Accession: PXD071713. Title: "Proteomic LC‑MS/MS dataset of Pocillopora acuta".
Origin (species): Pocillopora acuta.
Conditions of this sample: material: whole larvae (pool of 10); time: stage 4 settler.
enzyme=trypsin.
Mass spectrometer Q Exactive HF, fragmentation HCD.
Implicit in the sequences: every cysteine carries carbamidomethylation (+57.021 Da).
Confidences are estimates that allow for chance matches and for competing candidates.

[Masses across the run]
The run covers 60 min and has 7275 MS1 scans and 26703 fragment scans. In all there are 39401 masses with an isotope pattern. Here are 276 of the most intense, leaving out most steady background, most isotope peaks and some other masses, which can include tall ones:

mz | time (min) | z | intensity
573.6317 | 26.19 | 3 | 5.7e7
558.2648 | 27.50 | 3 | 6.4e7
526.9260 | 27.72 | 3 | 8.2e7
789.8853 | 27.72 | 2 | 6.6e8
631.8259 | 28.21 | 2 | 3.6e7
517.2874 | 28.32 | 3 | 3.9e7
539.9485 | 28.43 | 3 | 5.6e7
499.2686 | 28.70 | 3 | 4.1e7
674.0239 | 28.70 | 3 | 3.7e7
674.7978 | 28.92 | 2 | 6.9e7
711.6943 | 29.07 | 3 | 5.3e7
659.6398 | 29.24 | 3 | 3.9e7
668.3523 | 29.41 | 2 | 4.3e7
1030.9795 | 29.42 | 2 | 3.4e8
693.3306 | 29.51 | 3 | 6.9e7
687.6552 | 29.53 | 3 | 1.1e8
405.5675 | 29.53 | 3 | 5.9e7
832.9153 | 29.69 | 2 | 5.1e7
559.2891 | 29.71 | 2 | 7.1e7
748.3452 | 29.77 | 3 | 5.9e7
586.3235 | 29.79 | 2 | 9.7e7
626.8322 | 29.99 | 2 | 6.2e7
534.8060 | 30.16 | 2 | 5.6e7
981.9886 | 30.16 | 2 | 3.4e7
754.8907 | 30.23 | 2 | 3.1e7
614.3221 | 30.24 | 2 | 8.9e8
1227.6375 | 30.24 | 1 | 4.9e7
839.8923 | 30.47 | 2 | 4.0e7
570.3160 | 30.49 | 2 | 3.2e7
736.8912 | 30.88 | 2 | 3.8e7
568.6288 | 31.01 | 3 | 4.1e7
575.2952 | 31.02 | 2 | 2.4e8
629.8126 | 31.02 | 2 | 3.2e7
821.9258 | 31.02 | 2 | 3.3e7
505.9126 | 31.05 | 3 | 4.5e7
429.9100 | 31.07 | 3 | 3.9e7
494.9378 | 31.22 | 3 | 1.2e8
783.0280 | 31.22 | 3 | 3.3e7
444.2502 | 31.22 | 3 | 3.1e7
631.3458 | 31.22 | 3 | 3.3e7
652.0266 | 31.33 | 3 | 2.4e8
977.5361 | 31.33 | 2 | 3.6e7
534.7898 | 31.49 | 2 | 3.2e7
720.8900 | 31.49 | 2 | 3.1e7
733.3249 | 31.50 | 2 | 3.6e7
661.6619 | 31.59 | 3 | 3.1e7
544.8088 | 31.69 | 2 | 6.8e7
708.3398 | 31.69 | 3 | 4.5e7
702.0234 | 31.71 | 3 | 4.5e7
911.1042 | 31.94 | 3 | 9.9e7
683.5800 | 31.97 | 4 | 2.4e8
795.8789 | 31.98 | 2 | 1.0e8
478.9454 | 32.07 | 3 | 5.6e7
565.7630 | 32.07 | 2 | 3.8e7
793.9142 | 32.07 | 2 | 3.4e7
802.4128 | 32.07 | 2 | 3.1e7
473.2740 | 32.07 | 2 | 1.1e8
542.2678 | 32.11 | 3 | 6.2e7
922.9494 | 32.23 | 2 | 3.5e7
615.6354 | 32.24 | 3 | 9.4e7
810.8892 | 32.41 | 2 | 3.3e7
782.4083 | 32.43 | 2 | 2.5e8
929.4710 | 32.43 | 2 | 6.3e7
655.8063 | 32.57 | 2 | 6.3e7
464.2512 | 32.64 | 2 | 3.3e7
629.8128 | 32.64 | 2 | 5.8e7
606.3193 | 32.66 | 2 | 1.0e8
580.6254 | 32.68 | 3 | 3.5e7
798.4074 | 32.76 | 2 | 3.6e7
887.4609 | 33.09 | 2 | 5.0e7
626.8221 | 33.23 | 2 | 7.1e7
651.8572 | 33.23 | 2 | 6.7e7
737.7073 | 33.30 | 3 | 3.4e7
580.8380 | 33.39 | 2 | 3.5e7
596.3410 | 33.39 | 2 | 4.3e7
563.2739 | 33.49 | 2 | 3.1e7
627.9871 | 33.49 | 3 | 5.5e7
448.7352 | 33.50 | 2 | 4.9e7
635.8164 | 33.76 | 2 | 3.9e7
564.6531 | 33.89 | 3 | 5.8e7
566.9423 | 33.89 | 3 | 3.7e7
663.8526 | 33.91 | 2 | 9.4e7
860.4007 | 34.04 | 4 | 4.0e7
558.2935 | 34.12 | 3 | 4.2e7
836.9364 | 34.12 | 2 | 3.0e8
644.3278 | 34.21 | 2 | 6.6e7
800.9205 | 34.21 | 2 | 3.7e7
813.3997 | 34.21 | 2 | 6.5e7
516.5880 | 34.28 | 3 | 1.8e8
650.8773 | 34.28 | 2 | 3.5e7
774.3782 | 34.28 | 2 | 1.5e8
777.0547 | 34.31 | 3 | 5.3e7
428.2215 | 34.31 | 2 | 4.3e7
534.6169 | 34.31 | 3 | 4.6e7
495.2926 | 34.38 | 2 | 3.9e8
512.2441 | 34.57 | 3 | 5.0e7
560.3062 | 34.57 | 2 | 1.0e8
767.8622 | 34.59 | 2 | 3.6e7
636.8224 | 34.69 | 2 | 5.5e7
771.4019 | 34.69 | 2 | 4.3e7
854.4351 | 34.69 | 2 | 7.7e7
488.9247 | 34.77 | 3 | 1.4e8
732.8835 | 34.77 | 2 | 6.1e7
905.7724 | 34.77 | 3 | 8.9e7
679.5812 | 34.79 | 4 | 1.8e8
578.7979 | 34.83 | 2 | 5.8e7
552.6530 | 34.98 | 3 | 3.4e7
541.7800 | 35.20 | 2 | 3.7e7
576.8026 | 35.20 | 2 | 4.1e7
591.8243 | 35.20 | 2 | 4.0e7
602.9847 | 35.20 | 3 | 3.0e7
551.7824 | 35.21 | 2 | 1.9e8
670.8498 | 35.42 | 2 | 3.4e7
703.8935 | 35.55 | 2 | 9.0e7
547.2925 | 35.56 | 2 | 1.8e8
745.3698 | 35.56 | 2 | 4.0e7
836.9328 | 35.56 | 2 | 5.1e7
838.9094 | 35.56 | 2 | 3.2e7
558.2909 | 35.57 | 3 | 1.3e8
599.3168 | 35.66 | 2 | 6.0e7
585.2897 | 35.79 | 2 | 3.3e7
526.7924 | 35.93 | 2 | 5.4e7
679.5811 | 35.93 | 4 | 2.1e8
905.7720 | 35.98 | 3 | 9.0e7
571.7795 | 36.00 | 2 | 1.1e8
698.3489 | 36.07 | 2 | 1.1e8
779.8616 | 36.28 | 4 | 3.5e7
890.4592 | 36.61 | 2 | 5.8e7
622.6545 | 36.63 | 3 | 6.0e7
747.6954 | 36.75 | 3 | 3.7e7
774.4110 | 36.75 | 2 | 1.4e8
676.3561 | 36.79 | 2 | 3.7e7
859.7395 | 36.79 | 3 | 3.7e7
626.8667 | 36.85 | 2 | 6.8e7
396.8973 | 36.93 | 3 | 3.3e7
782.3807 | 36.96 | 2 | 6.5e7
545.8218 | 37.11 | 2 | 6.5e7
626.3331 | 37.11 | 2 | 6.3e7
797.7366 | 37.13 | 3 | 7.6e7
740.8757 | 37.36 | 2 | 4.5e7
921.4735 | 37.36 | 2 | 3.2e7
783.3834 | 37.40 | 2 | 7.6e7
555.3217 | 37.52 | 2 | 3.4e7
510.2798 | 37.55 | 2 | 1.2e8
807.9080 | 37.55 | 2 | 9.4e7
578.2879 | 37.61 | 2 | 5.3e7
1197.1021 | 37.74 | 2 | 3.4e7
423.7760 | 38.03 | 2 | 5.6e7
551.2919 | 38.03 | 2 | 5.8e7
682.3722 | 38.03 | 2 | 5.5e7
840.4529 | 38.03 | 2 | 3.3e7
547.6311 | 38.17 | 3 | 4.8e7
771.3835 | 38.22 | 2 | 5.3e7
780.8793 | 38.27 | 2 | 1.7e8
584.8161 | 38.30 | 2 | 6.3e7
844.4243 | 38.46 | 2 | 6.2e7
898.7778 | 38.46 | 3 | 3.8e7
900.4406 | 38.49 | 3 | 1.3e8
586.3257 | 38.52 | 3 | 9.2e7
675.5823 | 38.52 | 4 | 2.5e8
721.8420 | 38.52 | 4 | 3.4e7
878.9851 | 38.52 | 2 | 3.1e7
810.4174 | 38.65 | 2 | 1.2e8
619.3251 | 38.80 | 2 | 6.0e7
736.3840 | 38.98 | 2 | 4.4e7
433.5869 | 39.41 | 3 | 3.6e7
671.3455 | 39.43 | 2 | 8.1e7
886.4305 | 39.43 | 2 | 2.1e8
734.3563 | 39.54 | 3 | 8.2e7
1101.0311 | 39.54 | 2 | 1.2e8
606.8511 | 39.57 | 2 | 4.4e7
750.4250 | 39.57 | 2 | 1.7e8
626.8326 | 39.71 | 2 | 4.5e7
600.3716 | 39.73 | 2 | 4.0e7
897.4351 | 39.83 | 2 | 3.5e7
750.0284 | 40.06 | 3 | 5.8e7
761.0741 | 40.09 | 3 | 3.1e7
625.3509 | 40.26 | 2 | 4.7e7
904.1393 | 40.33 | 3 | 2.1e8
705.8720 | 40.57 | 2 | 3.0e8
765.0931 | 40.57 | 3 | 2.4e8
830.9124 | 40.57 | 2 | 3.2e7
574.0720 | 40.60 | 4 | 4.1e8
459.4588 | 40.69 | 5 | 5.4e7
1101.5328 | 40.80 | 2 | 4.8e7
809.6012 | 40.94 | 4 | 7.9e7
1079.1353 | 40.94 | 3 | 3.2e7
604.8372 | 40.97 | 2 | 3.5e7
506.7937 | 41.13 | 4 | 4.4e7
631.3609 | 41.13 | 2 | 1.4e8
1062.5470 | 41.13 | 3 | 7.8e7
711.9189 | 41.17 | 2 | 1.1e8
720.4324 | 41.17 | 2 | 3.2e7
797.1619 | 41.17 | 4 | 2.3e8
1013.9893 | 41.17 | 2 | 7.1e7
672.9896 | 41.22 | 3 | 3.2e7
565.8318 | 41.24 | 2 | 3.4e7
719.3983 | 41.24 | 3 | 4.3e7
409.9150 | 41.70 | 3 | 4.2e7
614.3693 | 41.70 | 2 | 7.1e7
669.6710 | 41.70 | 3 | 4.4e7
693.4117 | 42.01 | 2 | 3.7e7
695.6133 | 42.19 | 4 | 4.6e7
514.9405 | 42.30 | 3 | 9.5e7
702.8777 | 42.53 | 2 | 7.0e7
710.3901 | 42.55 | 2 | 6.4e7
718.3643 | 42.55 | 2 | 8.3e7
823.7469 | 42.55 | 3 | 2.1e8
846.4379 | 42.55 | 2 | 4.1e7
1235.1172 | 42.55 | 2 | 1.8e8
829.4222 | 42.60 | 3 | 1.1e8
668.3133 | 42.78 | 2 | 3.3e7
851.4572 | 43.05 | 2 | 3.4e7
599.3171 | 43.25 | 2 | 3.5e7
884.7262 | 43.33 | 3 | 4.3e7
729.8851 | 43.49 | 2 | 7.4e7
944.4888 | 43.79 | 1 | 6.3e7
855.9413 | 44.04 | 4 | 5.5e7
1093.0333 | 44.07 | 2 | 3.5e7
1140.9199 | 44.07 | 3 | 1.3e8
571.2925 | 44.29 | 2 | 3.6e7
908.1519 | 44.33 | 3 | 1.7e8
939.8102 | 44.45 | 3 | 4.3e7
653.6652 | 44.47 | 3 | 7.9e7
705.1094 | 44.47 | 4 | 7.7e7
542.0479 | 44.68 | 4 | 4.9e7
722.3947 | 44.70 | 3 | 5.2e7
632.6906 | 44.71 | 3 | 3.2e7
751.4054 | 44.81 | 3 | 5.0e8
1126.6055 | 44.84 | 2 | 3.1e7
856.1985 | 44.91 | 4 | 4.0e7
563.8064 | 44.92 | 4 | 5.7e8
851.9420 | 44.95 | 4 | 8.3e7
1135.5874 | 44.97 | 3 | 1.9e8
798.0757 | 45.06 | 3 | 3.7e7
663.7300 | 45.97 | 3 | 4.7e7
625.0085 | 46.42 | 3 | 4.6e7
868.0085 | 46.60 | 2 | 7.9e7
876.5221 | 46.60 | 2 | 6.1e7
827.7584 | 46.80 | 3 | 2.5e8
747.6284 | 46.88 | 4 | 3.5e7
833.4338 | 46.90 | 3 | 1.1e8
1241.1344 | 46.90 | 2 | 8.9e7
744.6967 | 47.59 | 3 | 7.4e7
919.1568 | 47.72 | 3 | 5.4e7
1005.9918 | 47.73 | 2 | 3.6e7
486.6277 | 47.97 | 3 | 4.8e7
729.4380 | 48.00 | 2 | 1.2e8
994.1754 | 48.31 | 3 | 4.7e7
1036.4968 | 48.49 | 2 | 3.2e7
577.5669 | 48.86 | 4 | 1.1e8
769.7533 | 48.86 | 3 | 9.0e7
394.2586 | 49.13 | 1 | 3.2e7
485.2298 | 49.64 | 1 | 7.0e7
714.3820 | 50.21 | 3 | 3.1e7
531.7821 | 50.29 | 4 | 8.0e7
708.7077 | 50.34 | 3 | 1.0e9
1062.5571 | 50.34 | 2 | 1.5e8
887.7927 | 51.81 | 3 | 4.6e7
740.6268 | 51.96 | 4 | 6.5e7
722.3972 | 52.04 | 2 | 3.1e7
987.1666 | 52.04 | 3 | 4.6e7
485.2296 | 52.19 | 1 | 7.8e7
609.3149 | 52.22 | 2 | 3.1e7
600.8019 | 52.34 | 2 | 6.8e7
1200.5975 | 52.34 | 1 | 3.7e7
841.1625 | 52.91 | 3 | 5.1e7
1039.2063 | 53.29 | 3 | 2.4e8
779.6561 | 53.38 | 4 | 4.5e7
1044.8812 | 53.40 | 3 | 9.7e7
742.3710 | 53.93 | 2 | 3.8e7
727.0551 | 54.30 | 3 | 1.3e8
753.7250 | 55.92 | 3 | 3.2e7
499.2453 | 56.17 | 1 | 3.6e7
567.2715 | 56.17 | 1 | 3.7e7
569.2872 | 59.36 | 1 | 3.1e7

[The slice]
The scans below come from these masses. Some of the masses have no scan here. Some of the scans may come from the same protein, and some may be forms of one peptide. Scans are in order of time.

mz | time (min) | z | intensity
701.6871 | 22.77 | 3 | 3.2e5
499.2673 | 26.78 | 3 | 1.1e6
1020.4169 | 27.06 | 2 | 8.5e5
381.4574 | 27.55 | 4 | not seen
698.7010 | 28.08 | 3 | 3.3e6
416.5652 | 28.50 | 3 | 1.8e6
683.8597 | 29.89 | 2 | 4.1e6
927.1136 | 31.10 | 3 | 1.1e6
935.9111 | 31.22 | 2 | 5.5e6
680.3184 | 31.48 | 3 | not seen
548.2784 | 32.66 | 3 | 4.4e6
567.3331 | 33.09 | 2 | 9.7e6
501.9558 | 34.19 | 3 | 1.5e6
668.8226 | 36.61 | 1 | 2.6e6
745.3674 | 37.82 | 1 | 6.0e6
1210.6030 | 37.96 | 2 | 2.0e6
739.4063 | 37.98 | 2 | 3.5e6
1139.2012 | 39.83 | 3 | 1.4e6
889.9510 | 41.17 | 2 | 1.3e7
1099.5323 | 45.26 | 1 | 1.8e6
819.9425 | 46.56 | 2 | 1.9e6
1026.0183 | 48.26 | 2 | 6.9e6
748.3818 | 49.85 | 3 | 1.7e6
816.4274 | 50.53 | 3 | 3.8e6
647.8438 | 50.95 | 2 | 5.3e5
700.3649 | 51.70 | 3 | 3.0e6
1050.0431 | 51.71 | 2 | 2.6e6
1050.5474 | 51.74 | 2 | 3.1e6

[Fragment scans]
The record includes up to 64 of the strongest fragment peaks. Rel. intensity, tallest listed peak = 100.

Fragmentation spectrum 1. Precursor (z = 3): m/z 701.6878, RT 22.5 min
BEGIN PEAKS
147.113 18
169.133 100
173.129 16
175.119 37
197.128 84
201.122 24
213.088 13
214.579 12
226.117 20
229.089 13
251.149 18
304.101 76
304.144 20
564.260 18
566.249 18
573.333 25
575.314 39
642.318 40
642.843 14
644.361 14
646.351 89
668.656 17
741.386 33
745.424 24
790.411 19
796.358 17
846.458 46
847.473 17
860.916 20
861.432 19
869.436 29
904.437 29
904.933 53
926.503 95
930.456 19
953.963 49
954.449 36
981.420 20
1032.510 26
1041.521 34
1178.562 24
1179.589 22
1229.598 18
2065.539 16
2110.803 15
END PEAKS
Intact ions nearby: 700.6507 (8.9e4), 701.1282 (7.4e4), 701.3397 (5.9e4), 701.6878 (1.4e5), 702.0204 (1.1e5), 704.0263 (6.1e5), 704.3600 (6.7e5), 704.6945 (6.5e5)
Shortlist:
1. PVVSDNAELHDPNAAPTVTR	high, 90%
From: Sushi, von Willebrand factor type A, EGF and pentraxin domain-containing protein 1 (pdam_00014858, A0A3M6THX7, Pocillopora damicornis)
Identified fragments: 175.119 y1 | 573.333 y5 | 926.503 y9 | 1041.521 y10 | 860.916 y16^2 | 904.437 y17^2 | 953.963 y18^2 | 197.128 b2 | 169.133 a2 | 173.129 internal TV-CO | 201.122 internal TV | 213.088 internal DP | 251.149 internal LH | 904.933 y17^2 13C

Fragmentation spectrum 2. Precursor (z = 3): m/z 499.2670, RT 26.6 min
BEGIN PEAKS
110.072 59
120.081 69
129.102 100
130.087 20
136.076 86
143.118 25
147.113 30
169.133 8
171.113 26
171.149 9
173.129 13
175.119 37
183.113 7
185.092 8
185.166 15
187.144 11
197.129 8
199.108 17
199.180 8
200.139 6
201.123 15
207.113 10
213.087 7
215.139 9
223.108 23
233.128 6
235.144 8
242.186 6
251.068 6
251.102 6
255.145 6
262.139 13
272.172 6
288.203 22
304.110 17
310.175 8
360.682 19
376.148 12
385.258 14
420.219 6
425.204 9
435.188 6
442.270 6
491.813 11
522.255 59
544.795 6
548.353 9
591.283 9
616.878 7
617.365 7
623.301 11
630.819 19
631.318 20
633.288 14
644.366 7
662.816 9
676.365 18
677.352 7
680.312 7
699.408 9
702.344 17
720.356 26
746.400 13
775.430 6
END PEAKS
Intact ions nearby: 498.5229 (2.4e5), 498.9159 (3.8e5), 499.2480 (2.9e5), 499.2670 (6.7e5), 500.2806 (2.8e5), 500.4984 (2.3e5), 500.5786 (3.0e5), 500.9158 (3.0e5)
Shortlist:
1. LKVYDGVPTPYDK isolated at M+1	very high, 99%
From: Large ribosomal subunit protein uL13 (pdam_00008961, A0A3M6T5V3, Pocillopora damicornis)
Identified fragments: 147.113 y1 | 262.139 y2 | 425.204 y3 | 522.255 y4 | 623.301 y5 | 720.356 y6 | 360.682 y6^2 | 242.186 b2 | 310.175 b5^2 | 676.365 b6 | 775.430 b7 | 129.102 y1-H2O | 130.087 y1-NH3 | 702.344 y6-H2O | 376.148 internal PYD | 435.188 internal VYDG | 136.076 immonium Y

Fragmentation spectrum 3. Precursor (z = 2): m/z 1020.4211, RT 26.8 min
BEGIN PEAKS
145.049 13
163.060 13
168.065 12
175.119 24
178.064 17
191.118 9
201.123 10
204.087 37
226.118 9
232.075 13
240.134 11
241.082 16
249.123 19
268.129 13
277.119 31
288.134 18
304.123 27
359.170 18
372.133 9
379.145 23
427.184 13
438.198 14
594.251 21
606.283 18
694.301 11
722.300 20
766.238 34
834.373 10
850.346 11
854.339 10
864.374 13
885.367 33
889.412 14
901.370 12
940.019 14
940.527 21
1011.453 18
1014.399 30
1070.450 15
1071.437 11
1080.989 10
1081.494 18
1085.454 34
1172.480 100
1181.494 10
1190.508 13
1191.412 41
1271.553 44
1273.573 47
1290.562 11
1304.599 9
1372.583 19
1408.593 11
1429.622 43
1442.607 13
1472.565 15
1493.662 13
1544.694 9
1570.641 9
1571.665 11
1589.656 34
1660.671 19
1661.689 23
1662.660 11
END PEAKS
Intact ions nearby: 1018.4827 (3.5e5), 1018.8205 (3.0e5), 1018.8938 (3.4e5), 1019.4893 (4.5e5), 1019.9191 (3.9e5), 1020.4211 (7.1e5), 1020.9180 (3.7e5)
Shortlist:
1. AFCACGTVSAEYQCVCR isolated at M+1	very high, 99%
From: Sushi, von Willebrand factor type A, EGF and pentraxin domain-containing protein 1 (pdam_00014858, A0A3M6THX7, Pocillopora damicornis)
Identified fragments: 175.119 y1 | 594.251 y4 | 722.300 y5 | 885.367 y6 | 1014.399 y7 | 1085.454 y8 | 1172.480 y9 | 1271.553 y10 | 1372.583 y11 | 1429.622 y12 | 1589.656 y13 | 1660.671 y14 | 379.145 b3 | 1571.665 y13-H2O | 191.118 a2

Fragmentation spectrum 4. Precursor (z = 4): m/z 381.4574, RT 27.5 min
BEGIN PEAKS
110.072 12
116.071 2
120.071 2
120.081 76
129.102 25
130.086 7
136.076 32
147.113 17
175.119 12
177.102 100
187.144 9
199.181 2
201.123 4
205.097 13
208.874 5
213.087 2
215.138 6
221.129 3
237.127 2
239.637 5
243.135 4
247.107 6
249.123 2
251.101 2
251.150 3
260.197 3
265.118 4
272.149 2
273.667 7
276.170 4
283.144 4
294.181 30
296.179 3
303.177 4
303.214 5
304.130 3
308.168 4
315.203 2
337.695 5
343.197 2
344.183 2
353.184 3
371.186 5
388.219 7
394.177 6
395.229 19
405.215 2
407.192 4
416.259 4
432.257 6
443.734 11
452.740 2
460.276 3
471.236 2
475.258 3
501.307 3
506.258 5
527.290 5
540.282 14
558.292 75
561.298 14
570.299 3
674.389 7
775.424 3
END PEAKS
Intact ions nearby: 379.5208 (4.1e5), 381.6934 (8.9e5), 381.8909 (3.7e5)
Shortlist:
1. YKDVLETLEEKR	very high, 99%
From: Large ribosomal subunit protein uL13 (pdam_00008961, A0A3M6T5V3, Pocillopora damicornis)
Identified fragments: 175.119 y1 | 303.214 y2 | 432.257 y3 | 561.298 y4 | 674.389 y5 | 337.695 y5^2 | 775.424 y6 | 388.219 y6^2 | 452.740 y7^2 | 407.192 b3 | 506.258 b4 | 272.149 y4-H2O^2 | 443.734 y7-H2O^2 | 136.076 immonium Y

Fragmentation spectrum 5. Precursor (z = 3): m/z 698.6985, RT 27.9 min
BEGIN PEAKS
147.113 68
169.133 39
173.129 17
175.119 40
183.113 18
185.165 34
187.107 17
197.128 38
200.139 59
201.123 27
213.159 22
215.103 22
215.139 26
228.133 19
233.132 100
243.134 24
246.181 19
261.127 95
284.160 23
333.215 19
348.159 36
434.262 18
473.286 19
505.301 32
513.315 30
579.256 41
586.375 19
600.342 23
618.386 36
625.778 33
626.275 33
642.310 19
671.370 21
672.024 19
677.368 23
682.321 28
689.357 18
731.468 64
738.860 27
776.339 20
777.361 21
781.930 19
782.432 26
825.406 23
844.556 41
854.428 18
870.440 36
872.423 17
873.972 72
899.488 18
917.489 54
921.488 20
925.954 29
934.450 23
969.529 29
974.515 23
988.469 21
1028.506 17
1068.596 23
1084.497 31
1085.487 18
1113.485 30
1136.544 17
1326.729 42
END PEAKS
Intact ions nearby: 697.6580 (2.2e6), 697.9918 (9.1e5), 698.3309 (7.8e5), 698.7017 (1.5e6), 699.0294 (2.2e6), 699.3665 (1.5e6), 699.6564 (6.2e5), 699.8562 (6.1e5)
Shortlist:
1. M[Oxidation]LSPSHISQ[Deamidated]EHLLVATSVK	moderate, 70%
2. M[Oxidation]LSPSHISQ[Deamidated]EHLVLATSVK	very low, 5%
3. another sequence or form	very low, 25%
From: ATP synthase subunit beta (pdam_00025797, A0A3M6T4N5, Pocillopora damicornis), if the peptide is right
Identified fragments, taking the likeliest candidate: 147.113 y1 | 246.181 y2 | 333.215 y3 | 434.262 y4 | 505.301 y5 | 781.930 y14^2 | 873.972 y16^2 | 917.489 y17^2 | 261.127 b2 | 348.159 b3 | 197.128 b2-CH4SO | 284.160 b3-CH4SO | 233.132 a2 | 677.368 parent-CH4SO^3 | 782.432 y14^2 13C

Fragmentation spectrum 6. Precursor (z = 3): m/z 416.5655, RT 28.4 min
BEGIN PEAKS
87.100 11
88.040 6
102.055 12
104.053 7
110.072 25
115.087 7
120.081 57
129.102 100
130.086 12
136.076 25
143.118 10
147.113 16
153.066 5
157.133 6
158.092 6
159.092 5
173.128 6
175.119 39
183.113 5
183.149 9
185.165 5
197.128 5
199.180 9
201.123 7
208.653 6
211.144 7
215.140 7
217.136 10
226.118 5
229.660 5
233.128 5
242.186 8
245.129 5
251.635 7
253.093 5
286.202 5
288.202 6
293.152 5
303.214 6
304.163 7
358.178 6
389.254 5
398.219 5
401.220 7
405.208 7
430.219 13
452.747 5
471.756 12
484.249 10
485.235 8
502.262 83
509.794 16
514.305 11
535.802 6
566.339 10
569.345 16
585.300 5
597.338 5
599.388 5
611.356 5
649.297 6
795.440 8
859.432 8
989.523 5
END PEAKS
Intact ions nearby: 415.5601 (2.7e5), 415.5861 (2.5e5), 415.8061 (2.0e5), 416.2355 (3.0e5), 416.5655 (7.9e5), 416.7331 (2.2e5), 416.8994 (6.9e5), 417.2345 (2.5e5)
Shortlist:
1. IKFPLM[Oxidation]PTER	very high, 98%
From: a variant or close relative of Dehydrogenase (PMEA_00019065, A0AAU9X8D3, Pocillopora meandrina)
Identified fragments: 175.119 y1 | 304.163 y2 | 405.208 y3 | 502.262 y4 | 251.635 y4^2 | 649.297 y5 | 859.432 y7 | 430.219 y7^2 | 242.186 b2 | 389.254 b3 | 599.388 b5 | 158.092 y1-NH3 | 484.249 y4-H2O | 485.235 y4-NH3 | 585.300 y5-CH4SO | 795.440 y7-CH4SO | 398.219 y7-CH4SO^2 | 358.178 internal PLM[Oxidation] | 102.055 immonium E | 104.053 immonium M | 120.081 immonium F

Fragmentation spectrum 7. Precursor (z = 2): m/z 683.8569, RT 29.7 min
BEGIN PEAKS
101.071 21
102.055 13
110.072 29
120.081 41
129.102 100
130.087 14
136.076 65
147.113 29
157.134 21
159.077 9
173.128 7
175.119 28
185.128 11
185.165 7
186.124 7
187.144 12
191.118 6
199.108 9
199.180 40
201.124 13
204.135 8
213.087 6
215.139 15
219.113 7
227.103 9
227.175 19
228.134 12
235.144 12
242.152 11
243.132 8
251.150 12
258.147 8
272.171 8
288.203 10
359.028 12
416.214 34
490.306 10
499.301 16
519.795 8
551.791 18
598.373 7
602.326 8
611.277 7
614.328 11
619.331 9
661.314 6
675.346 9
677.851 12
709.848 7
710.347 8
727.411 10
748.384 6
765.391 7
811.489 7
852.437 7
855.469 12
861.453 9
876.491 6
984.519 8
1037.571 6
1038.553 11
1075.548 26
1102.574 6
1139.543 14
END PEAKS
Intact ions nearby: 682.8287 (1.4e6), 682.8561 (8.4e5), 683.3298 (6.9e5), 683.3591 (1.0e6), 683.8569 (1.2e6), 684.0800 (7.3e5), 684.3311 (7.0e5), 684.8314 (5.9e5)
Shortlist:
1. YKDVLETLEEK	very high, 99%
From: Large ribosomal subunit protein uL13 (pdam_00008961, A0A3M6T5V3, Pocillopora damicornis)
Identified fragments: 147.113 y1 | 619.331 y5 | 861.453 y7 | 1075.548 y9 | 602.326 y10^2 | 748.384 b6 | 129.102 y1-H2O | 130.087 y1-NH3 | 258.147 y2-H2O | 416.214 b7-H2O^2 | 675.346 parent-NH3^2 | 102.055 immonium E | 136.076 immonium Y

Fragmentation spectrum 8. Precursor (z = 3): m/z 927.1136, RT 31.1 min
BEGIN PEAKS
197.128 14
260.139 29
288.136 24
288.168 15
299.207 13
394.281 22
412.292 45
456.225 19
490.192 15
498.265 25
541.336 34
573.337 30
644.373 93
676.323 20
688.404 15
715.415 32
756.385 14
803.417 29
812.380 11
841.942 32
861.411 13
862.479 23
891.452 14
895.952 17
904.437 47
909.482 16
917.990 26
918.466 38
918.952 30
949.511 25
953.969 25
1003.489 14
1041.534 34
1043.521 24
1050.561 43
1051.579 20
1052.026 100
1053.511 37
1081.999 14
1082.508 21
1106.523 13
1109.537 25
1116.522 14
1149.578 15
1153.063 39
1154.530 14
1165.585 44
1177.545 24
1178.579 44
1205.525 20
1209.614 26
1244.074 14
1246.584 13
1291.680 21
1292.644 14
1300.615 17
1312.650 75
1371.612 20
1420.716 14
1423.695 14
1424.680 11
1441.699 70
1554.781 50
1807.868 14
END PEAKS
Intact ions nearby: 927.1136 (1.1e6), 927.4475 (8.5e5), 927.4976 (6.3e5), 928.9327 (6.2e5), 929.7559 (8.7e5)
Shortlist:
1. SVTWSDPVVSDNAELHDPNAAPTVTR isolated at M+1	very high, 99%
From: Sushi, von Willebrand factor type A, EGF and pentraxin domain-containing protein 1 (pdam_00014858, A0A3M6THX7, Pocillopora damicornis)
Identified fragments: 573.337 y5 | 644.373 y6 | 715.415 y7 | 1041.534 y10 | 1178.579 y11 | 1291.680 y12 | 1420.716 y13 | 803.417 y15^2 | 1807.868 y17 | 904.437 y17^2 | 953.969 y18^2 | 1003.489 y19^2 | 1052.026 y20^2 | 1109.537 y21^2 | 1153.063 y22^2 | 909.482 y9-NH3 | 1043.521 y20-NH3^2 | 456.225 b4-H2O | 490.192 internal TWSD

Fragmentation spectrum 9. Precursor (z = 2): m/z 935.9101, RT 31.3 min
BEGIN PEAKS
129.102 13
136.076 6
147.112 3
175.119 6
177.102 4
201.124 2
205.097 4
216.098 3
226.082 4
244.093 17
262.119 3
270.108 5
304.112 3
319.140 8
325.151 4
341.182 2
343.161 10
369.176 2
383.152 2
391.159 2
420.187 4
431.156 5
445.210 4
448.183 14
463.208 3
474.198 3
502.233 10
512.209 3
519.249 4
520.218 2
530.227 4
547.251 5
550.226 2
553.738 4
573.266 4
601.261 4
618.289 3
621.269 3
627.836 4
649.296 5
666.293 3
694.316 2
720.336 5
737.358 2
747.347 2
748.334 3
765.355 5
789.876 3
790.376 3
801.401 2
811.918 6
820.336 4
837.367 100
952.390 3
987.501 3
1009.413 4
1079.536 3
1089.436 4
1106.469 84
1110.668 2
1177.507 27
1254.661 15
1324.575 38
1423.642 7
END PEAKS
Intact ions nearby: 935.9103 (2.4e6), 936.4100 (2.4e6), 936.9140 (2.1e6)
Shortlist:
1. GFNEVFAPGDPNYCQR	very high, 99%
From: Sushi, von Willebrand factor type A, EGF and pentraxin domain-containing protein 1 (pdam_00014858, A0A3M6THX7, Pocillopora damicornis)
Identified fragments: 175.119 y1 | 463.208 y3 | 837.367 y6 | 952.390 y7 | 1009.413 y8 | 1106.469 y9 | 553.738 y9^2 | 1177.507 y10 | 1324.575 y11 | 1423.642 y12 | 205.097 b2 | 319.140 b3 | 448.183 b4 | 547.251 b5 | 694.316 b6 | 765.355 b7 | 820.336 y6-NH3 | 1089.436 y9-NH3 | 431.156 b4-NH3 | 530.227 b5-NH3 | 747.347 b7-H2O | 748.334 b7-NH3 | 177.102 a2 | 420.187 a4 | 737.358 a7 | 216.098 internal NE-CO | 226.082 internal NE-H2O | 244.093 internal NE | 262.119 internal FN | 270.108 internal PGD | 325.151 internal NEV-H2O | 343.161 internal NEV | 391.159 internal FNE | 136.076 immonium Y

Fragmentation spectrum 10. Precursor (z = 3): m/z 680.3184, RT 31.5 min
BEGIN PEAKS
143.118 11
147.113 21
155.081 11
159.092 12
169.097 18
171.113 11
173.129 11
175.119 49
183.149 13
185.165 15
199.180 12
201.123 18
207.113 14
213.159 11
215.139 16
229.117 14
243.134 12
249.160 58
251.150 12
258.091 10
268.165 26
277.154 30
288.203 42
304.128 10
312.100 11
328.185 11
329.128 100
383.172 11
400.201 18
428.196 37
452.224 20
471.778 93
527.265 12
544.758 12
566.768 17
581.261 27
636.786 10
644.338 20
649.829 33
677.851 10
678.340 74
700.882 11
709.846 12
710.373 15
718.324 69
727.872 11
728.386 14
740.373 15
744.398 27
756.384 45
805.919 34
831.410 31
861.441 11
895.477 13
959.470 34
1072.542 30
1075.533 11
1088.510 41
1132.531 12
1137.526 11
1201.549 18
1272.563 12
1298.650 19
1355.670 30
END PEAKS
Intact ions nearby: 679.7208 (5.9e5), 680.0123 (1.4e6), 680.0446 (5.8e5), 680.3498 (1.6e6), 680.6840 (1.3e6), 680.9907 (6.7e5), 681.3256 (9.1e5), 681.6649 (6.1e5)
Shortlist:
1. LYLDVYADDNM[Oxidation]EGHVIR	low, 60%
2. another sequence or form	low, 40%
From: Pyruvate dehydrogenase E1 component subunit alpha (pdam_00020215, A0A3M6UH40, Pocillopora damicornis), if the peptide is right
Identified fragments: 175.119 y1 | 288.203 y2 | 1272.563 y11 | 636.786 y11^2 | 718.324 y12^2 | 277.154 b2 | 1137.526 y10-CH4SO | 249.160 a2

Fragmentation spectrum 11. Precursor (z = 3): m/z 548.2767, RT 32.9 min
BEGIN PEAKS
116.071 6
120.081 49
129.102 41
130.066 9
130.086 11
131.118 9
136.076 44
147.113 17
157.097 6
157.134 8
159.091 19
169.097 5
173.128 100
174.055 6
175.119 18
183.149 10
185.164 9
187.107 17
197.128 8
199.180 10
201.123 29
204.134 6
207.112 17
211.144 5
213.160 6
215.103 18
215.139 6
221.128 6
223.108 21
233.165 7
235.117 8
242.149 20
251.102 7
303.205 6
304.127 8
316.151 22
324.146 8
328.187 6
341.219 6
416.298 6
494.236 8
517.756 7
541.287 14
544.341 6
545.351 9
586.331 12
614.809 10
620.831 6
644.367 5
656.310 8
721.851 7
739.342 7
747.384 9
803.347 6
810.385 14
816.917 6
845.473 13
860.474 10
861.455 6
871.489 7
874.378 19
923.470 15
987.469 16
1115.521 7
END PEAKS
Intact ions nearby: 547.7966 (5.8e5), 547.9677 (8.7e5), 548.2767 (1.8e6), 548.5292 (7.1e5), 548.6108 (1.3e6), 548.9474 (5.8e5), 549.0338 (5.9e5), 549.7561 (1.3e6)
Shortlist:
1. SIDVLQLAM[Oxidation]DHTQR	very high, 99%
From: Sushi, von Willebrand factor type A, EGF and pentraxin domain-containing protein 1 (pdam_00014858, A0A3M6THX7, Pocillopora damicornis)
Identified fragments: 175.119 y1 | 541.287 y4 | 656.310 y5 | 803.347 y6 | 874.378 y7 | 987.469 y8 | 494.236 y8^2 | 1115.521 y9 | 614.809 y10^2 | 721.851 y12^2 | 201.123 b2 | 316.151 b3 | 810.385 y7-CH4SO | 923.470 y8-CH4SO | 173.128 a2 | 328.187 internal IDV | 341.219 internal VLQ

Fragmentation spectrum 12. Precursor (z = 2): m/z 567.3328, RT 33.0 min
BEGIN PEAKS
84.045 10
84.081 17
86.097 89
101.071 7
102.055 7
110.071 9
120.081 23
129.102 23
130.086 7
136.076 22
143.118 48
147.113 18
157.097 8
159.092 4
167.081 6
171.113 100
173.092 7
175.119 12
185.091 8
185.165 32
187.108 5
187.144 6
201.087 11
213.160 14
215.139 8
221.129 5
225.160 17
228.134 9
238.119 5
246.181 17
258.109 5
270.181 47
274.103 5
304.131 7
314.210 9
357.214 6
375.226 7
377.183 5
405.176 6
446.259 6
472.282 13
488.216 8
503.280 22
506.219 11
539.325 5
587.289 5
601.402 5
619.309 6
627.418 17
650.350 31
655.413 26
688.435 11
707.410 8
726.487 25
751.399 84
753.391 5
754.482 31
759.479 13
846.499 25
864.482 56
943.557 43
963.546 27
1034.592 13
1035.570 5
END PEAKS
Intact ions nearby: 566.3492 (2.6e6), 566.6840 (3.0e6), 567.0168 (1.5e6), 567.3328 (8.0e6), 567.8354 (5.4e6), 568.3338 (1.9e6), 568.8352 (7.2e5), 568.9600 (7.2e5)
Shortlist:
1. VAVITFGAEVK	very high, 99%
From: Sushi, von Willebrand factor type A, EGF and pentraxin domain-containing protein 1 (pdam_00014858, A0A3M6THX7, Pocillopora damicornis)
Identified fragments: 147.113 y1 | 246.181 y2 | 375.226 y3 | 446.259 y4 | 503.280 y5 | 650.350 y6 | 751.399 y7 | 864.482 y8 | 963.546 y9 | 1034.592 y10 | 171.113 b2 | 270.181 b3 | 129.102 y1-H2O | 130.086 y1-NH3 | 357.214 y3-H2O | 143.118 a2 | 173.092 internal AE-CO | 185.165 internal VI-CO | 187.144 internal IT-CO | 201.087 internal AE | 213.160 internal VI | 215.139 internal IT | 258.109 internal GAE | 314.210 internal VIT | 377.183 internal TFGA | 405.176 internal FGAE | 84.045 immonium E-H2O | 84.081 immonium K-NH3 | 86.097 immonium L/I | 102.055 immonium E | 120.081 immonium F

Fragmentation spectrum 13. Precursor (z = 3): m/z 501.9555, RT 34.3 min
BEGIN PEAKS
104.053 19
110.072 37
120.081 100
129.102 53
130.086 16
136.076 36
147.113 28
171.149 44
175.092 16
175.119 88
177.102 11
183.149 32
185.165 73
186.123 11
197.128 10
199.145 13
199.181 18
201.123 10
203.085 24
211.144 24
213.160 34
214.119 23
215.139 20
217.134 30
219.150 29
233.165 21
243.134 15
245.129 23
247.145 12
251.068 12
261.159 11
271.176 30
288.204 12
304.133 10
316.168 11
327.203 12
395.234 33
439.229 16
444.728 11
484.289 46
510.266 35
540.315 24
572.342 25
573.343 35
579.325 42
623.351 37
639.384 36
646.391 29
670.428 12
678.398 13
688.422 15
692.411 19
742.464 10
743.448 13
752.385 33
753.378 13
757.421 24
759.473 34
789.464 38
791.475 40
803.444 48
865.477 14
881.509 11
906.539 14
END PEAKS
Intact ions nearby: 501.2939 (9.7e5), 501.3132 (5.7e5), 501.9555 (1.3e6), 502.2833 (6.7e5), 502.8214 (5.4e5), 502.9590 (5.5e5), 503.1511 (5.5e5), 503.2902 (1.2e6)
Shortlist:
1. SGKGPIVLELATYR	very high, 99%
From: Pyruvate dehydrogenase E1 component subunit alpha (pdam_00020215, A0A3M6UH40, Pocillopora damicornis)
Identified fragments: 175.119 y1 | 439.229 y3 | 510.266 y4 | 623.351 y5 | 865.477 y7 | 214.119 b5^2 | 540.315 b6 | 639.384 b7 | 881.509 b9 | 136.076 immonium Y

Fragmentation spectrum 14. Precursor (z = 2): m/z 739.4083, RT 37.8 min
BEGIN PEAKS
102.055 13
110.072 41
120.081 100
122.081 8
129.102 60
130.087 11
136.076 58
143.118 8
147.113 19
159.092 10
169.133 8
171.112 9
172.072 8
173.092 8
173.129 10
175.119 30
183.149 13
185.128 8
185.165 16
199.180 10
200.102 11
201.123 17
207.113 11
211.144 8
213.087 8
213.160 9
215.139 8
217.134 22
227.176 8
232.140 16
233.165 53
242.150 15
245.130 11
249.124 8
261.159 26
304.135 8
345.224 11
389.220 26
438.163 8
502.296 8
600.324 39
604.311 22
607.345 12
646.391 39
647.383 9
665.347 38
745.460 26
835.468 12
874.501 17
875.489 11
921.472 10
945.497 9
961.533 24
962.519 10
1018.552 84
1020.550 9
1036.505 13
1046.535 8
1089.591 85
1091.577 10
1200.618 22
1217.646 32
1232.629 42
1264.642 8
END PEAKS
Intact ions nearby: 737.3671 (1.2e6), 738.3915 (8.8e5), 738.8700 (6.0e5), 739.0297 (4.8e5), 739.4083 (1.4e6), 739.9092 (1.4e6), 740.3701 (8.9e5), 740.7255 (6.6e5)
Shortlist:
1. FLQAGSEVSTLLGR	high, 90%
From: ATP synthase subunit beta (pdam_00025797, A0A3M6T4N5, Pocillopora damicornis)
Identified fragments: 175.119 y1 | 232.140 y2 | 345.224 y3 | 646.391 y6 | 745.460 y7 | 874.501 y8 | 961.533 y9 | 1018.552 y10 | 1089.591 y11 | 1217.646 y12 | 261.159 b2 | 389.220 b3 | 604.311 b6 | 1200.618 y12-NH3 | 600.324 y12-H2O^2 | 233.165 a2 | 143.118 internal LG-CO | 171.112 internal LG | 199.180 internal LL-CO | 200.102 internal QA | 215.139 internal TL | 227.176 internal LL | 242.150 internal LQ | 102.055 immonium E | 120.081 immonium F

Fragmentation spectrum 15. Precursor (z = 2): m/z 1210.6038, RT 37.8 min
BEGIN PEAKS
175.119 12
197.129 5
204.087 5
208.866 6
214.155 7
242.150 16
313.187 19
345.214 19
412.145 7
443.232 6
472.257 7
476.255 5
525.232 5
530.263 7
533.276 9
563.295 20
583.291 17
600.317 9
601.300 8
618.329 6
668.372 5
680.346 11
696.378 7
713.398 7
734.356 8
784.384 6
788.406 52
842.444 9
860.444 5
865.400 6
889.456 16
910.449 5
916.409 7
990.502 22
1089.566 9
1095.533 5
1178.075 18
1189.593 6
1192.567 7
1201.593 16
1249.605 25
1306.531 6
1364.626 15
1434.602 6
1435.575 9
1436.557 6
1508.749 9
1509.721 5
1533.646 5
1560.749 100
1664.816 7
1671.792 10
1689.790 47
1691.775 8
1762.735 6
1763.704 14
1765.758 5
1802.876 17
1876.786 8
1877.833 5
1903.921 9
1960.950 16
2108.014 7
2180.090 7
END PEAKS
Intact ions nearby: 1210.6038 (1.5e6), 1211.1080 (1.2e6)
Shortlist:
1. QLAFGTIEPVDCVTTPQPYQR	very high, 99%
From: Sushi, von Willebrand factor type A, EGF and pentraxin domain-containing protein 1 (pdam_00014858, A0A3M6THX7, Pocillopora damicornis)
Identified fragments: 175.119 y1 | 563.295 y4 | 788.406 y6 | 889.456 y7 | 990.502 y8 | 1089.566 y9 | 1249.605 y10 | 1364.626 y11 | 1560.749 y13 | 1689.790 y14 | 1802.876 y15 | 1903.921 y16 | 1960.950 y17 | 2108.014 y18 | 242.150 b2 | 313.187 b3 | 618.329 b6 | 860.444 b8 | 1671.792 y14-H2O | 443.232 b4-NH3 | 600.317 b6-H2O | 601.300 b6-NH3 | 713.398 b7-H2O | 842.444 b8-H2O | 214.155 a2 | 1201.593 parent-H2O^2 | 197.129 internal PV

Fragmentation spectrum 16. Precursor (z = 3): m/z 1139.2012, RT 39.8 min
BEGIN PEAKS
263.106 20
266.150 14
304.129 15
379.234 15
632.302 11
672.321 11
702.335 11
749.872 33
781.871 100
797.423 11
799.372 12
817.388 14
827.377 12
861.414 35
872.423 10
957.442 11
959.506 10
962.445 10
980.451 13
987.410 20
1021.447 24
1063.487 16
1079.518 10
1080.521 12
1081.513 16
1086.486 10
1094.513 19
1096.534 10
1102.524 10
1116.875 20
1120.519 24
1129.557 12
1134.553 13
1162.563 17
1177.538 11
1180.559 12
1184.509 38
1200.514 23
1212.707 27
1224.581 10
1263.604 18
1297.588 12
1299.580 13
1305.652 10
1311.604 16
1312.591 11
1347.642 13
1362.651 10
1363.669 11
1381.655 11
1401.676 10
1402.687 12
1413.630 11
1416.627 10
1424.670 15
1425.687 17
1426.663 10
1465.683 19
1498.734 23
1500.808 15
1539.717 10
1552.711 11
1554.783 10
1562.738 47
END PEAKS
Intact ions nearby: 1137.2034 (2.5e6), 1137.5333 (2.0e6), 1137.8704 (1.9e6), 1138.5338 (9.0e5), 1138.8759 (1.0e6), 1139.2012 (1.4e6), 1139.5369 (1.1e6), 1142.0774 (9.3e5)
Shortlist:
1. AGLTQSCVYTVTVLDN[Deamidated]EPPAIYCPQNM[Oxidation]EVK isolated at M+1	low, 60%
2. AGLTQSCVYTVTVLDNEPPAIYCPQNM[Oxidation]EVK isolated at M+2	very low, 25%
From: Sushi, von Willebrand factor type A, EGF and pentraxin domain-containing protein 1 (pdam_00014858, A0A3M6THX7, Pocillopora damicornis)
Identified fragments, taking the likeliest candidate: 861.414 y7 | 1021.447 y8 | 1184.509 y9 | 1297.588 y10 | 1465.683 y12 | 1562.738 y13 | 781.871 y13^2 | 817.388 b8 | 980.451 b9 | 1180.559 b11 | 957.442 y8-CH4SO | 1401.676 y12-CH4SO | 1498.734 y13-CH4SO | 749.872 y13-CH4SO^2 | 799.372 b8-H2O | 962.445 b9-H2O | 1063.487 b10-H2O | 1162.563 b11-H2O | 1263.604 b12-H2O | 266.150 internal PPA | 379.234 internal PPAI | 1402.687 y12-CH4SO 13C

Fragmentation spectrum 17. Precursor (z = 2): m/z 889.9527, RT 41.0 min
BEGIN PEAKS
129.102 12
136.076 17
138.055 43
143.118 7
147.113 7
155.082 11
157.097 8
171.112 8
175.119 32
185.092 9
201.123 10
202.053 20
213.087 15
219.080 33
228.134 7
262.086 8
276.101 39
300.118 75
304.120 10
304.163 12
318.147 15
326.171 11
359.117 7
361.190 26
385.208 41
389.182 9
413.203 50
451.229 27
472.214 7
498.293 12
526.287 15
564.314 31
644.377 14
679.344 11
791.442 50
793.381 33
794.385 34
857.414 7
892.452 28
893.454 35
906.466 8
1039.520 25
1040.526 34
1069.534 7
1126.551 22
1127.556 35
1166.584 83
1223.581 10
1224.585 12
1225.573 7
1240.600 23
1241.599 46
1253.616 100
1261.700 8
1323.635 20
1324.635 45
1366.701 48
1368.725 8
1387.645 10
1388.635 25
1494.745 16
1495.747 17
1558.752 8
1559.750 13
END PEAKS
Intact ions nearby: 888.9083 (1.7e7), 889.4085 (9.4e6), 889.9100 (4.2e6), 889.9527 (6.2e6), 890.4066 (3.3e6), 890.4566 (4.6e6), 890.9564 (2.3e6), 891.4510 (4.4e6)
Shortlist:
1. SPDIISPYDFPIGTTR	very high, 99%
From: Sushi, von Willebrand factor type A, EGF and pentraxin domain-containing protein 1 (pdam_00014858, A0A3M6THX7, Pocillopora damicornis)
Identified fragments: 175.119 y1 | 644.377 y6 | 791.442 y7 | 906.466 y8 | 1069.534 y9 | 1166.584 y10 | 1253.616 y11 | 1366.701 y12 | 185.092 b2 | 300.118 b3 | 413.203 b4 | 526.287 b5 | 157.097 a2 | 385.208 a4 | 498.293 a5 | 326.171 internal PDI | 136.076 immonium Y

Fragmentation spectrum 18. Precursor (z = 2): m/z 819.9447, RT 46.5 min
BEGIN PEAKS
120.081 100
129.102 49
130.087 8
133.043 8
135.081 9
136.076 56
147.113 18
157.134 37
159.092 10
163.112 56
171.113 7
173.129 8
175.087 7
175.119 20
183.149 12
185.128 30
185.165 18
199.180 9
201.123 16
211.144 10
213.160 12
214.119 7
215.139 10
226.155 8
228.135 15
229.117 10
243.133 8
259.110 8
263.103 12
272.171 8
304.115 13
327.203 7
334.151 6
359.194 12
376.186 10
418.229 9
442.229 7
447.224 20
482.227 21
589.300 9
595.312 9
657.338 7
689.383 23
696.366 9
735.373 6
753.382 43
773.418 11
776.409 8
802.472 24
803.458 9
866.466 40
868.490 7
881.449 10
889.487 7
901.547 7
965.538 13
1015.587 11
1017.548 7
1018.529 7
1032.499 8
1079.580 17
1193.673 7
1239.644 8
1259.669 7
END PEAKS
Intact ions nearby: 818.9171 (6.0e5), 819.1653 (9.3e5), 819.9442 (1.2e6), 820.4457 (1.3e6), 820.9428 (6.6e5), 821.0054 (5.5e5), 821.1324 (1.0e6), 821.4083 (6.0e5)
Shortlist:
1. AIFDLNVIGTISM[Oxidation]TK	very high, 99%
From: Dehydrogenase (PMEA_00019065, A0AAU9X8D3, Pocillopora meandrina)
Identified fragments: 147.113 y1 | 482.227 y4 | 595.312 y5 | 696.366 y6 | 753.382 y7 | 866.466 y8 | 965.538 y9 | 1079.580 y10 | 185.128 b2 | 447.224 b4 | 773.418 b7 | 129.102 y1-H2O | 130.087 y1-NH3 | 418.229 y4-CH4SO | 689.383 y7-CH4SO | 735.373 y7-H2O | 802.472 y8-CH4SO | 868.490 b8-H2O | 157.134 a2 | 327.203 internal LNV | 359.194 internal GTIS | 376.186 internal IFD | 442.229 internal DLNV | 120.081 immonium F

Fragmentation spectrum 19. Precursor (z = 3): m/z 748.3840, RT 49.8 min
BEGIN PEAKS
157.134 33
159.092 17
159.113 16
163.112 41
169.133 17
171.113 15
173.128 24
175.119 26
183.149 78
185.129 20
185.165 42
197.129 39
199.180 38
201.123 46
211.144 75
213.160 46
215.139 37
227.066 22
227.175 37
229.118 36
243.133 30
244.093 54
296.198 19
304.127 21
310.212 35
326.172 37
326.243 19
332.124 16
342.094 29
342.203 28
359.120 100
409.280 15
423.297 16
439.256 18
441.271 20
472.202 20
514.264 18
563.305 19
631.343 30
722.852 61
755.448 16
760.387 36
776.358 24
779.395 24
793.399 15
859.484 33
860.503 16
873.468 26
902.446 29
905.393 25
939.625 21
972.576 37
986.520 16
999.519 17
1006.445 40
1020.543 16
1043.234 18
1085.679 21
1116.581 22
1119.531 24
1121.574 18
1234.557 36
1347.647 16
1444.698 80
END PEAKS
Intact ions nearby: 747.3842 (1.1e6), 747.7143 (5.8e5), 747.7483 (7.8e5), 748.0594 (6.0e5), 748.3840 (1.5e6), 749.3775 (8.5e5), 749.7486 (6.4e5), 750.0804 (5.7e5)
Shortlist:
1. DQDILVLPLDLTEFDTHEK isolated at M+2	high, 95%
From: Dehydrogenase (PMEA_00019065, A0AAU9X8D3, Pocillopora meandrina)
Identified fragments: 514.264 y4 | 776.358 y6 | 905.393 y7 | 1006.445 y8 | 1119.531 y9 | 1234.557 y10 | 1347.647 y11 | 1444.698 y12 | 722.852 y12^2 | 779.395 y13^2 | 999.519 y17^2 | 244.093 b2 | 359.120 b3 | 472.202 b4 | 227.066 b2-NH3 | 342.094 b3-NH3 | 310.212 internal VLP | 326.172 internal PLD | 326.243 internal ILV | 342.203 internal DIL | 423.297 internal LVLP | 439.256 internal LPLD | 441.271 internal DILV

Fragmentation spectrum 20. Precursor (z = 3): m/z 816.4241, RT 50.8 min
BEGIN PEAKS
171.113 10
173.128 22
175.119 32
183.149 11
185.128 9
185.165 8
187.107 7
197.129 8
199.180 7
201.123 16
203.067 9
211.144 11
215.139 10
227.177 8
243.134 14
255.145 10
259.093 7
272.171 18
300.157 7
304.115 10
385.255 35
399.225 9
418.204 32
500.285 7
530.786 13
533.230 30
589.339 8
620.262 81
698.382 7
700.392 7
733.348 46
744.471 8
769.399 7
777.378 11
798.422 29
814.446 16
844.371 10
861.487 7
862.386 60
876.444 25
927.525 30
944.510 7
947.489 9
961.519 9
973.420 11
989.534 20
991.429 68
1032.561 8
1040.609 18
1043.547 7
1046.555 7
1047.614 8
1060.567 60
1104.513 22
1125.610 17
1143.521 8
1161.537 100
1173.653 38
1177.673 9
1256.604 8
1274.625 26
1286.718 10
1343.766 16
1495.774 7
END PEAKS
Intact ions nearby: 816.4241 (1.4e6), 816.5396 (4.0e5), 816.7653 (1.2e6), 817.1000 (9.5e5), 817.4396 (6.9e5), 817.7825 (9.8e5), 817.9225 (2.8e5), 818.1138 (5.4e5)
Shortlist:
1. YKELQDVIAILGLEELSDQDR	very high, 99%
From: ATP synthase subunit beta (pdam_00025797, A0A3M6T4N5, Pocillopora damicornis)
Identified fragments: 175.119 y1 | 418.204 y3 | 533.230 y4 | 620.262 y5 | 733.348 y6 | 862.386 y7 | 991.429 y8 | 1104.513 y9 | 1161.537 y10 | 1274.625 y11 | 777.378 b6 | 876.444 b7 | 989.534 b8 | 1060.567 b9 | 530.786 b9^2 | 1173.653 b10 | 1343.766 b12 | 844.371 y7-H2O | 973.420 y8-H2O | 1143.521 y10-H2O | 1256.604 y11-H2O | 1043.547 b9-NH3 | 171.113 internal LG | 173.128 internal LS-CO | 185.128 internal IA | 199.180 internal IL-CO | 201.123 internal LS | 203.067 internal SD | 215.139 internal EL-CO | 227.177 internal IL | 243.134 internal EL | 259.093 internal EE | 300.157 internal GLE | 399.225 internal DVIA

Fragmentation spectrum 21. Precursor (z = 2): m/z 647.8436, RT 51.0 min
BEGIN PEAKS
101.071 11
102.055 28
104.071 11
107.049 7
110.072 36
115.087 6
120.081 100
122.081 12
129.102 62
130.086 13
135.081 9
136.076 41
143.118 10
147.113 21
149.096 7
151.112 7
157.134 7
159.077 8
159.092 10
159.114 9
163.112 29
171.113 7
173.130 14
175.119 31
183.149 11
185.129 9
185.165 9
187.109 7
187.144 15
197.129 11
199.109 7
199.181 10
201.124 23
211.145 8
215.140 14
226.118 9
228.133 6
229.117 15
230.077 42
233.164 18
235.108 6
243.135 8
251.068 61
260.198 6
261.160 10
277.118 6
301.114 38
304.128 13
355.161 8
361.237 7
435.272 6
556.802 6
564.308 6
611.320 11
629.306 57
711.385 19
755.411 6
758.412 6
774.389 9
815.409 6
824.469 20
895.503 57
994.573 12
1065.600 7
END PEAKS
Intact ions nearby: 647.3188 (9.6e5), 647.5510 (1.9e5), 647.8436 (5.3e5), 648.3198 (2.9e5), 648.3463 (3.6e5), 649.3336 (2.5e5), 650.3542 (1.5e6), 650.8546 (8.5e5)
Shortlist:
1. DNAVAIFELFR	very high, 99%
From: Non-specific serine/threonine protein kinase (pdam_00019261, A0A3M6URQ0, Pocillopora damicornis)
Identified fragments: 175.119 y1 | 435.272 y3 | 564.308 y4 | 711.385 y5 | 824.469 y6 | 895.503 y7 | 994.573 y8 | 1065.600 y9 | 230.077 b2 | 301.114 b3 | 102.055 immonium E | 120.081 immonium F

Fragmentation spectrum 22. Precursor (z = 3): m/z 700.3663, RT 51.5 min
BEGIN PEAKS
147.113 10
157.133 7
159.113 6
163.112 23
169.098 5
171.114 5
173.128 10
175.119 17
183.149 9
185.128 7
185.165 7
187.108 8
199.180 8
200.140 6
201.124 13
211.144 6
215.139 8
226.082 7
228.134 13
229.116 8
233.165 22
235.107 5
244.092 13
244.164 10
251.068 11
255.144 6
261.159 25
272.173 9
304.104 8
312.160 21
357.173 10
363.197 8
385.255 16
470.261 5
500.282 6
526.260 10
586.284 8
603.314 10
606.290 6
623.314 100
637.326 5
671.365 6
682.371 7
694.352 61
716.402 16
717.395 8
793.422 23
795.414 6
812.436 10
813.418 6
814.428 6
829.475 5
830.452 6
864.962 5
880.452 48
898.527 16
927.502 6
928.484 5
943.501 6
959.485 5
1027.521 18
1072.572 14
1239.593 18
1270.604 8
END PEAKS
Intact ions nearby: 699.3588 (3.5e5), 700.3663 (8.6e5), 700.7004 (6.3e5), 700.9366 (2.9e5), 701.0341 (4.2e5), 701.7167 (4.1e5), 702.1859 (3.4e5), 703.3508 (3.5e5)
Shortlist:
1. IFVENLLNEFSVAPYSTR	very high, 99%
From: Sushi, von Willebrand factor type A, EGF and pentraxin domain-containing protein 1 (pdam_00014858, A0A3M6THX7, Pocillopora damicornis)
Identified fragments: 175.119 y1 | 363.197 y3 | 526.260 y4 | 623.314 y5 | 312.160 y5^2 | 694.352 y6 | 793.422 y7 | 880.452 y8 | 1027.521 y9 | 1270.604 y11 | 261.159 b2 | 603.314 b5 | 716.402 b6 | 829.475 b7 | 1072.572 b9 | 606.290 y5-NH3 | 586.284 b5-NH3 | 233.165 a2 | 159.113 internal SV-CO | 169.098 internal AP | 171.114 internal VA | 187.108 internal SV | 200.140 internal NL-CO | 201.124 internal VE-CO | 226.082 internal EN-H2O | 228.134 internal NL | 229.116 internal VE | 235.107 internal FS | 244.092 internal EN | 470.261 internal ENLL

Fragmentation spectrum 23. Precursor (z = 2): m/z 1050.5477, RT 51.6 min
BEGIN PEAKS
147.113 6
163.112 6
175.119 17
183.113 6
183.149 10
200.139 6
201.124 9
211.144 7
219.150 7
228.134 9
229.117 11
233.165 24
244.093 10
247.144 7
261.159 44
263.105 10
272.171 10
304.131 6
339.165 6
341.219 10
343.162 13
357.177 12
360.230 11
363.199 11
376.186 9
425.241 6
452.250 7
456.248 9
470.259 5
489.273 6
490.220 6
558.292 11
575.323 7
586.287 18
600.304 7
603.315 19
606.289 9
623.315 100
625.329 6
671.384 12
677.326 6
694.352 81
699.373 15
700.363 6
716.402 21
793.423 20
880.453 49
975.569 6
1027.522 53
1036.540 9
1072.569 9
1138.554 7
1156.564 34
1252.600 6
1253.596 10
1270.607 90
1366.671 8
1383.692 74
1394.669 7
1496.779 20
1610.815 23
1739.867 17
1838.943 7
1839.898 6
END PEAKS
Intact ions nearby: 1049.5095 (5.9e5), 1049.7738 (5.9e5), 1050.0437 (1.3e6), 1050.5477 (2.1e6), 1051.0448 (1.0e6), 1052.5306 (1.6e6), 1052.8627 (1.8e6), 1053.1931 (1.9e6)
Shortlist:
1. IFVENLLNEFSVAPYSTR isolated at M+1	very high, 99%
From: Sushi, von Willebrand factor type A, EGF and pentraxin domain-containing protein 1 (pdam_00014858, A0A3M6THX7, Pocillopora damicornis)
Identified fragments: 175.119 y1 | 363.199 y3 | 623.315 y5 | 694.352 y6 | 793.423 y7 | 880.453 y8 | 1027.522 y9 | 1156.564 y10 | 1270.607 y11 | 1383.692 y12 | 1496.779 y13 | 1610.815 y14 | 1739.867 y15 | 1838.943 y16 | 261.159 b2 | 360.230 b3 | 489.273 b4 | 603.315 b5 | 716.402 b6 | 1072.569 b9 | 606.289 y5-NH3 | 677.326 y6-NH3 | 1138.554 y10-H2O | 1252.600 y11-H2O | 1366.671 y12-NH3 | 586.287 b5-NH3 | 699.373 b6-NH3 | 233.165 a2 | 575.323 a5 | 200.139 internal NL-CO | 201.124 internal VE-CO | 219.150 internal FV-CO | 228.134 internal NL | 229.117 internal VE | 244.093 internal EN | 247.144 internal FV | 339.165 internal ENL-H2O | 341.219 internal NLL | 343.162 internal VEN | 357.177 internal ENL | 376.186 internal FVE | 456.248 internal VENL | 470.259 internal ENLL | 1253.596 y11-H2O 13C

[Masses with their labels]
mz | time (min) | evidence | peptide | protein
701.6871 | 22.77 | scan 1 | PVVSDNAELHDPNAAPTVTR | Sushi, von Willebrand factor type A, EGF and pentraxin domain-containing protein 1 (A0A3M6THX7)
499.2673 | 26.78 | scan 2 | LKVYDGVPTPYDK isolated at M+1 | Large ribosomal subunit protein uL13 (A0A3M6T5V3)
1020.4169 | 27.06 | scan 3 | AFCACGTVSAEYQCVCR isolated at M+1 | Sushi, von Willebrand factor type A, EGF and pentraxin domain-containing protein 1 (A0A3M6THX7)
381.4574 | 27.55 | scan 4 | YKDVLETLEEKR | Large ribosomal subunit protein uL13 (A0A3M6T5V3)
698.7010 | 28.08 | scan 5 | M[Oxidation]LSPSHISQ[Deamidated]EHLLVATSVK (uncertain) | ATP synthase subunit beta (A0A3M6T4N5), if the peptide is right
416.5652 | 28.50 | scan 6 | IKFPLM[Oxidation]PTER | a variant or close relative of Dehydrogenase (A0AAU9X8D3)
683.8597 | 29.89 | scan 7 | YKDVLETLEEK | Large ribosomal subunit protein uL13 (A0A3M6T5V3)
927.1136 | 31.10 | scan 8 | SVTWSDPVVSDNAELHDPNAAPTVTR isolated at M+1 | Sushi, von Willebrand factor type A, EGF and pentraxin domain-containing protein 1 (A0A3M6THX7)
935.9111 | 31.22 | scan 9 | GFNEVFAPGDPNYCQR | Sushi, von Willebrand factor type A, EGF and pentraxin domain-containing protein 1 (A0A3M6THX7)
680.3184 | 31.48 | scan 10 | LYLDVYADDNM[Oxidation]EGHVIR (uncertain) | Pyruvate dehydrogenase E1 component subunit alpha (A0A3M6UH40), if the peptide is right
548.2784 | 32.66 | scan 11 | SIDVLQLAM[Oxidation]DHTQR | Sushi, von Willebrand factor type A, EGF and pentraxin domain-containing protein 1 (A0A3M6THX7)
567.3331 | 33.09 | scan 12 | VAVITFGAEVK | Sushi, von Willebrand factor type A, EGF and pentraxin domain-containing protein 1 (A0A3M6THX7)
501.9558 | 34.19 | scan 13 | SGKGPIVLELATYR | Pyruvate dehydrogenase E1 component subunit alpha (A0A3M6UH40)
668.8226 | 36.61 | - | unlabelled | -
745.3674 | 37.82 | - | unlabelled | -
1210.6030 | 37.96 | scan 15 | QLAFGTIEPVDCVTTPQPYQR | Sushi, von Willebrand factor type A, EGF and pentraxin domain-containing protein 1 (A0A3M6THX7)
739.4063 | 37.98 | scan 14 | FLQAGSEVSTLLGR | ATP synthase subunit beta (A0A3M6T4N5)
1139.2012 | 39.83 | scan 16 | AGLTQSCVYTVTVLDN[Deamidated]EPPAIYCPQNM[Oxidation]EVK isolated at M+1 (uncertain) | Sushi, von Willebrand factor type A, EGF and pentraxin domain-containing protein 1 (A0A3M6THX7)
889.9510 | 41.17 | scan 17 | SPDIISPYDFPIGTTR | Sushi, von Willebrand factor type A, EGF and pentraxin domain-containing protein 1 (A0A3M6THX7)
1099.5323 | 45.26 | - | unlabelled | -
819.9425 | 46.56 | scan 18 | AIFDLNVIGTISM[Oxidation]TK | Dehydrogenase (A0AAU9X8D3)
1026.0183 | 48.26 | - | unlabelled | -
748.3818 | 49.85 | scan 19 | DQDILVLPLDLTEFDTHEK isolated at M+2 | Dehydrogenase (A0AAU9X8D3)
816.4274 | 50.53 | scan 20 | YKELQDVIAILGLEELSDQDR | ATP synthase subunit beta (A0A3M6T4N5)
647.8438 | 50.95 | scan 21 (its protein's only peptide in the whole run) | DNAVAIFELFR | Non-specific serine/threonine protein kinase (A0A3M6URQ0) (rests on one peptide)
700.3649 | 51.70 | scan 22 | IFVENLLNEFSVAPYSTR | Sushi, von Willebrand factor type A, EGF and pentraxin domain-containing protein 1 (A0A3M6THX7)
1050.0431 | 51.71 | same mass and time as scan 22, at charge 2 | IFVENLLNEFSVAPYSTR | Sushi, von Willebrand factor type A, EGF and pentraxin domain-containing protein 1 (A0A3M6THX7)
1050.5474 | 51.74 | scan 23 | IFVENLLNEFSVAPYSTR isolated at M+1 | Sushi, von Willebrand factor type A, EGF and pentraxin domain-containing protein 1 (A0A3M6THX7)

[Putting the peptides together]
- Scans 1, 3, 8, 9, 11, 12, 15, 16, 17, 22 and 23: 10 peptides of Sushi, von Willebrand factor type A, EGF and pentraxin domain-containing protein 1 (pdam_00014858, A0A3M6THX7, Pocillopora damicornis). These scans cover residues 65-93, 138-151, 252-268, 462-482, 512-553, 562-591 and 766-781 of its 2348 residues.
- Scans 2, 4 and 7: 3 peptides of Large ribosomal subunit protein uL13 (pdam_00008961, A0A3M6T5V3, Pocillopora damicornis). These scans cover residues 102-114 and 149-160 of its 181 residues.
- Scans 6, 18 and 19: 3 peptides of Dehydrogenase (PMEA_00019065, A0AAU9X8D3, Pocillopora meandrina) or of its close relatives.
- Scans 14 and 20: 2 peptides of ATP synthase subunit beta (pdam_00025797, A0A3M6T4N5, Pocillopora damicornis). These scans cover residues 471-484 and 591-611 of its 670 residues. Scan 5 may belong here too.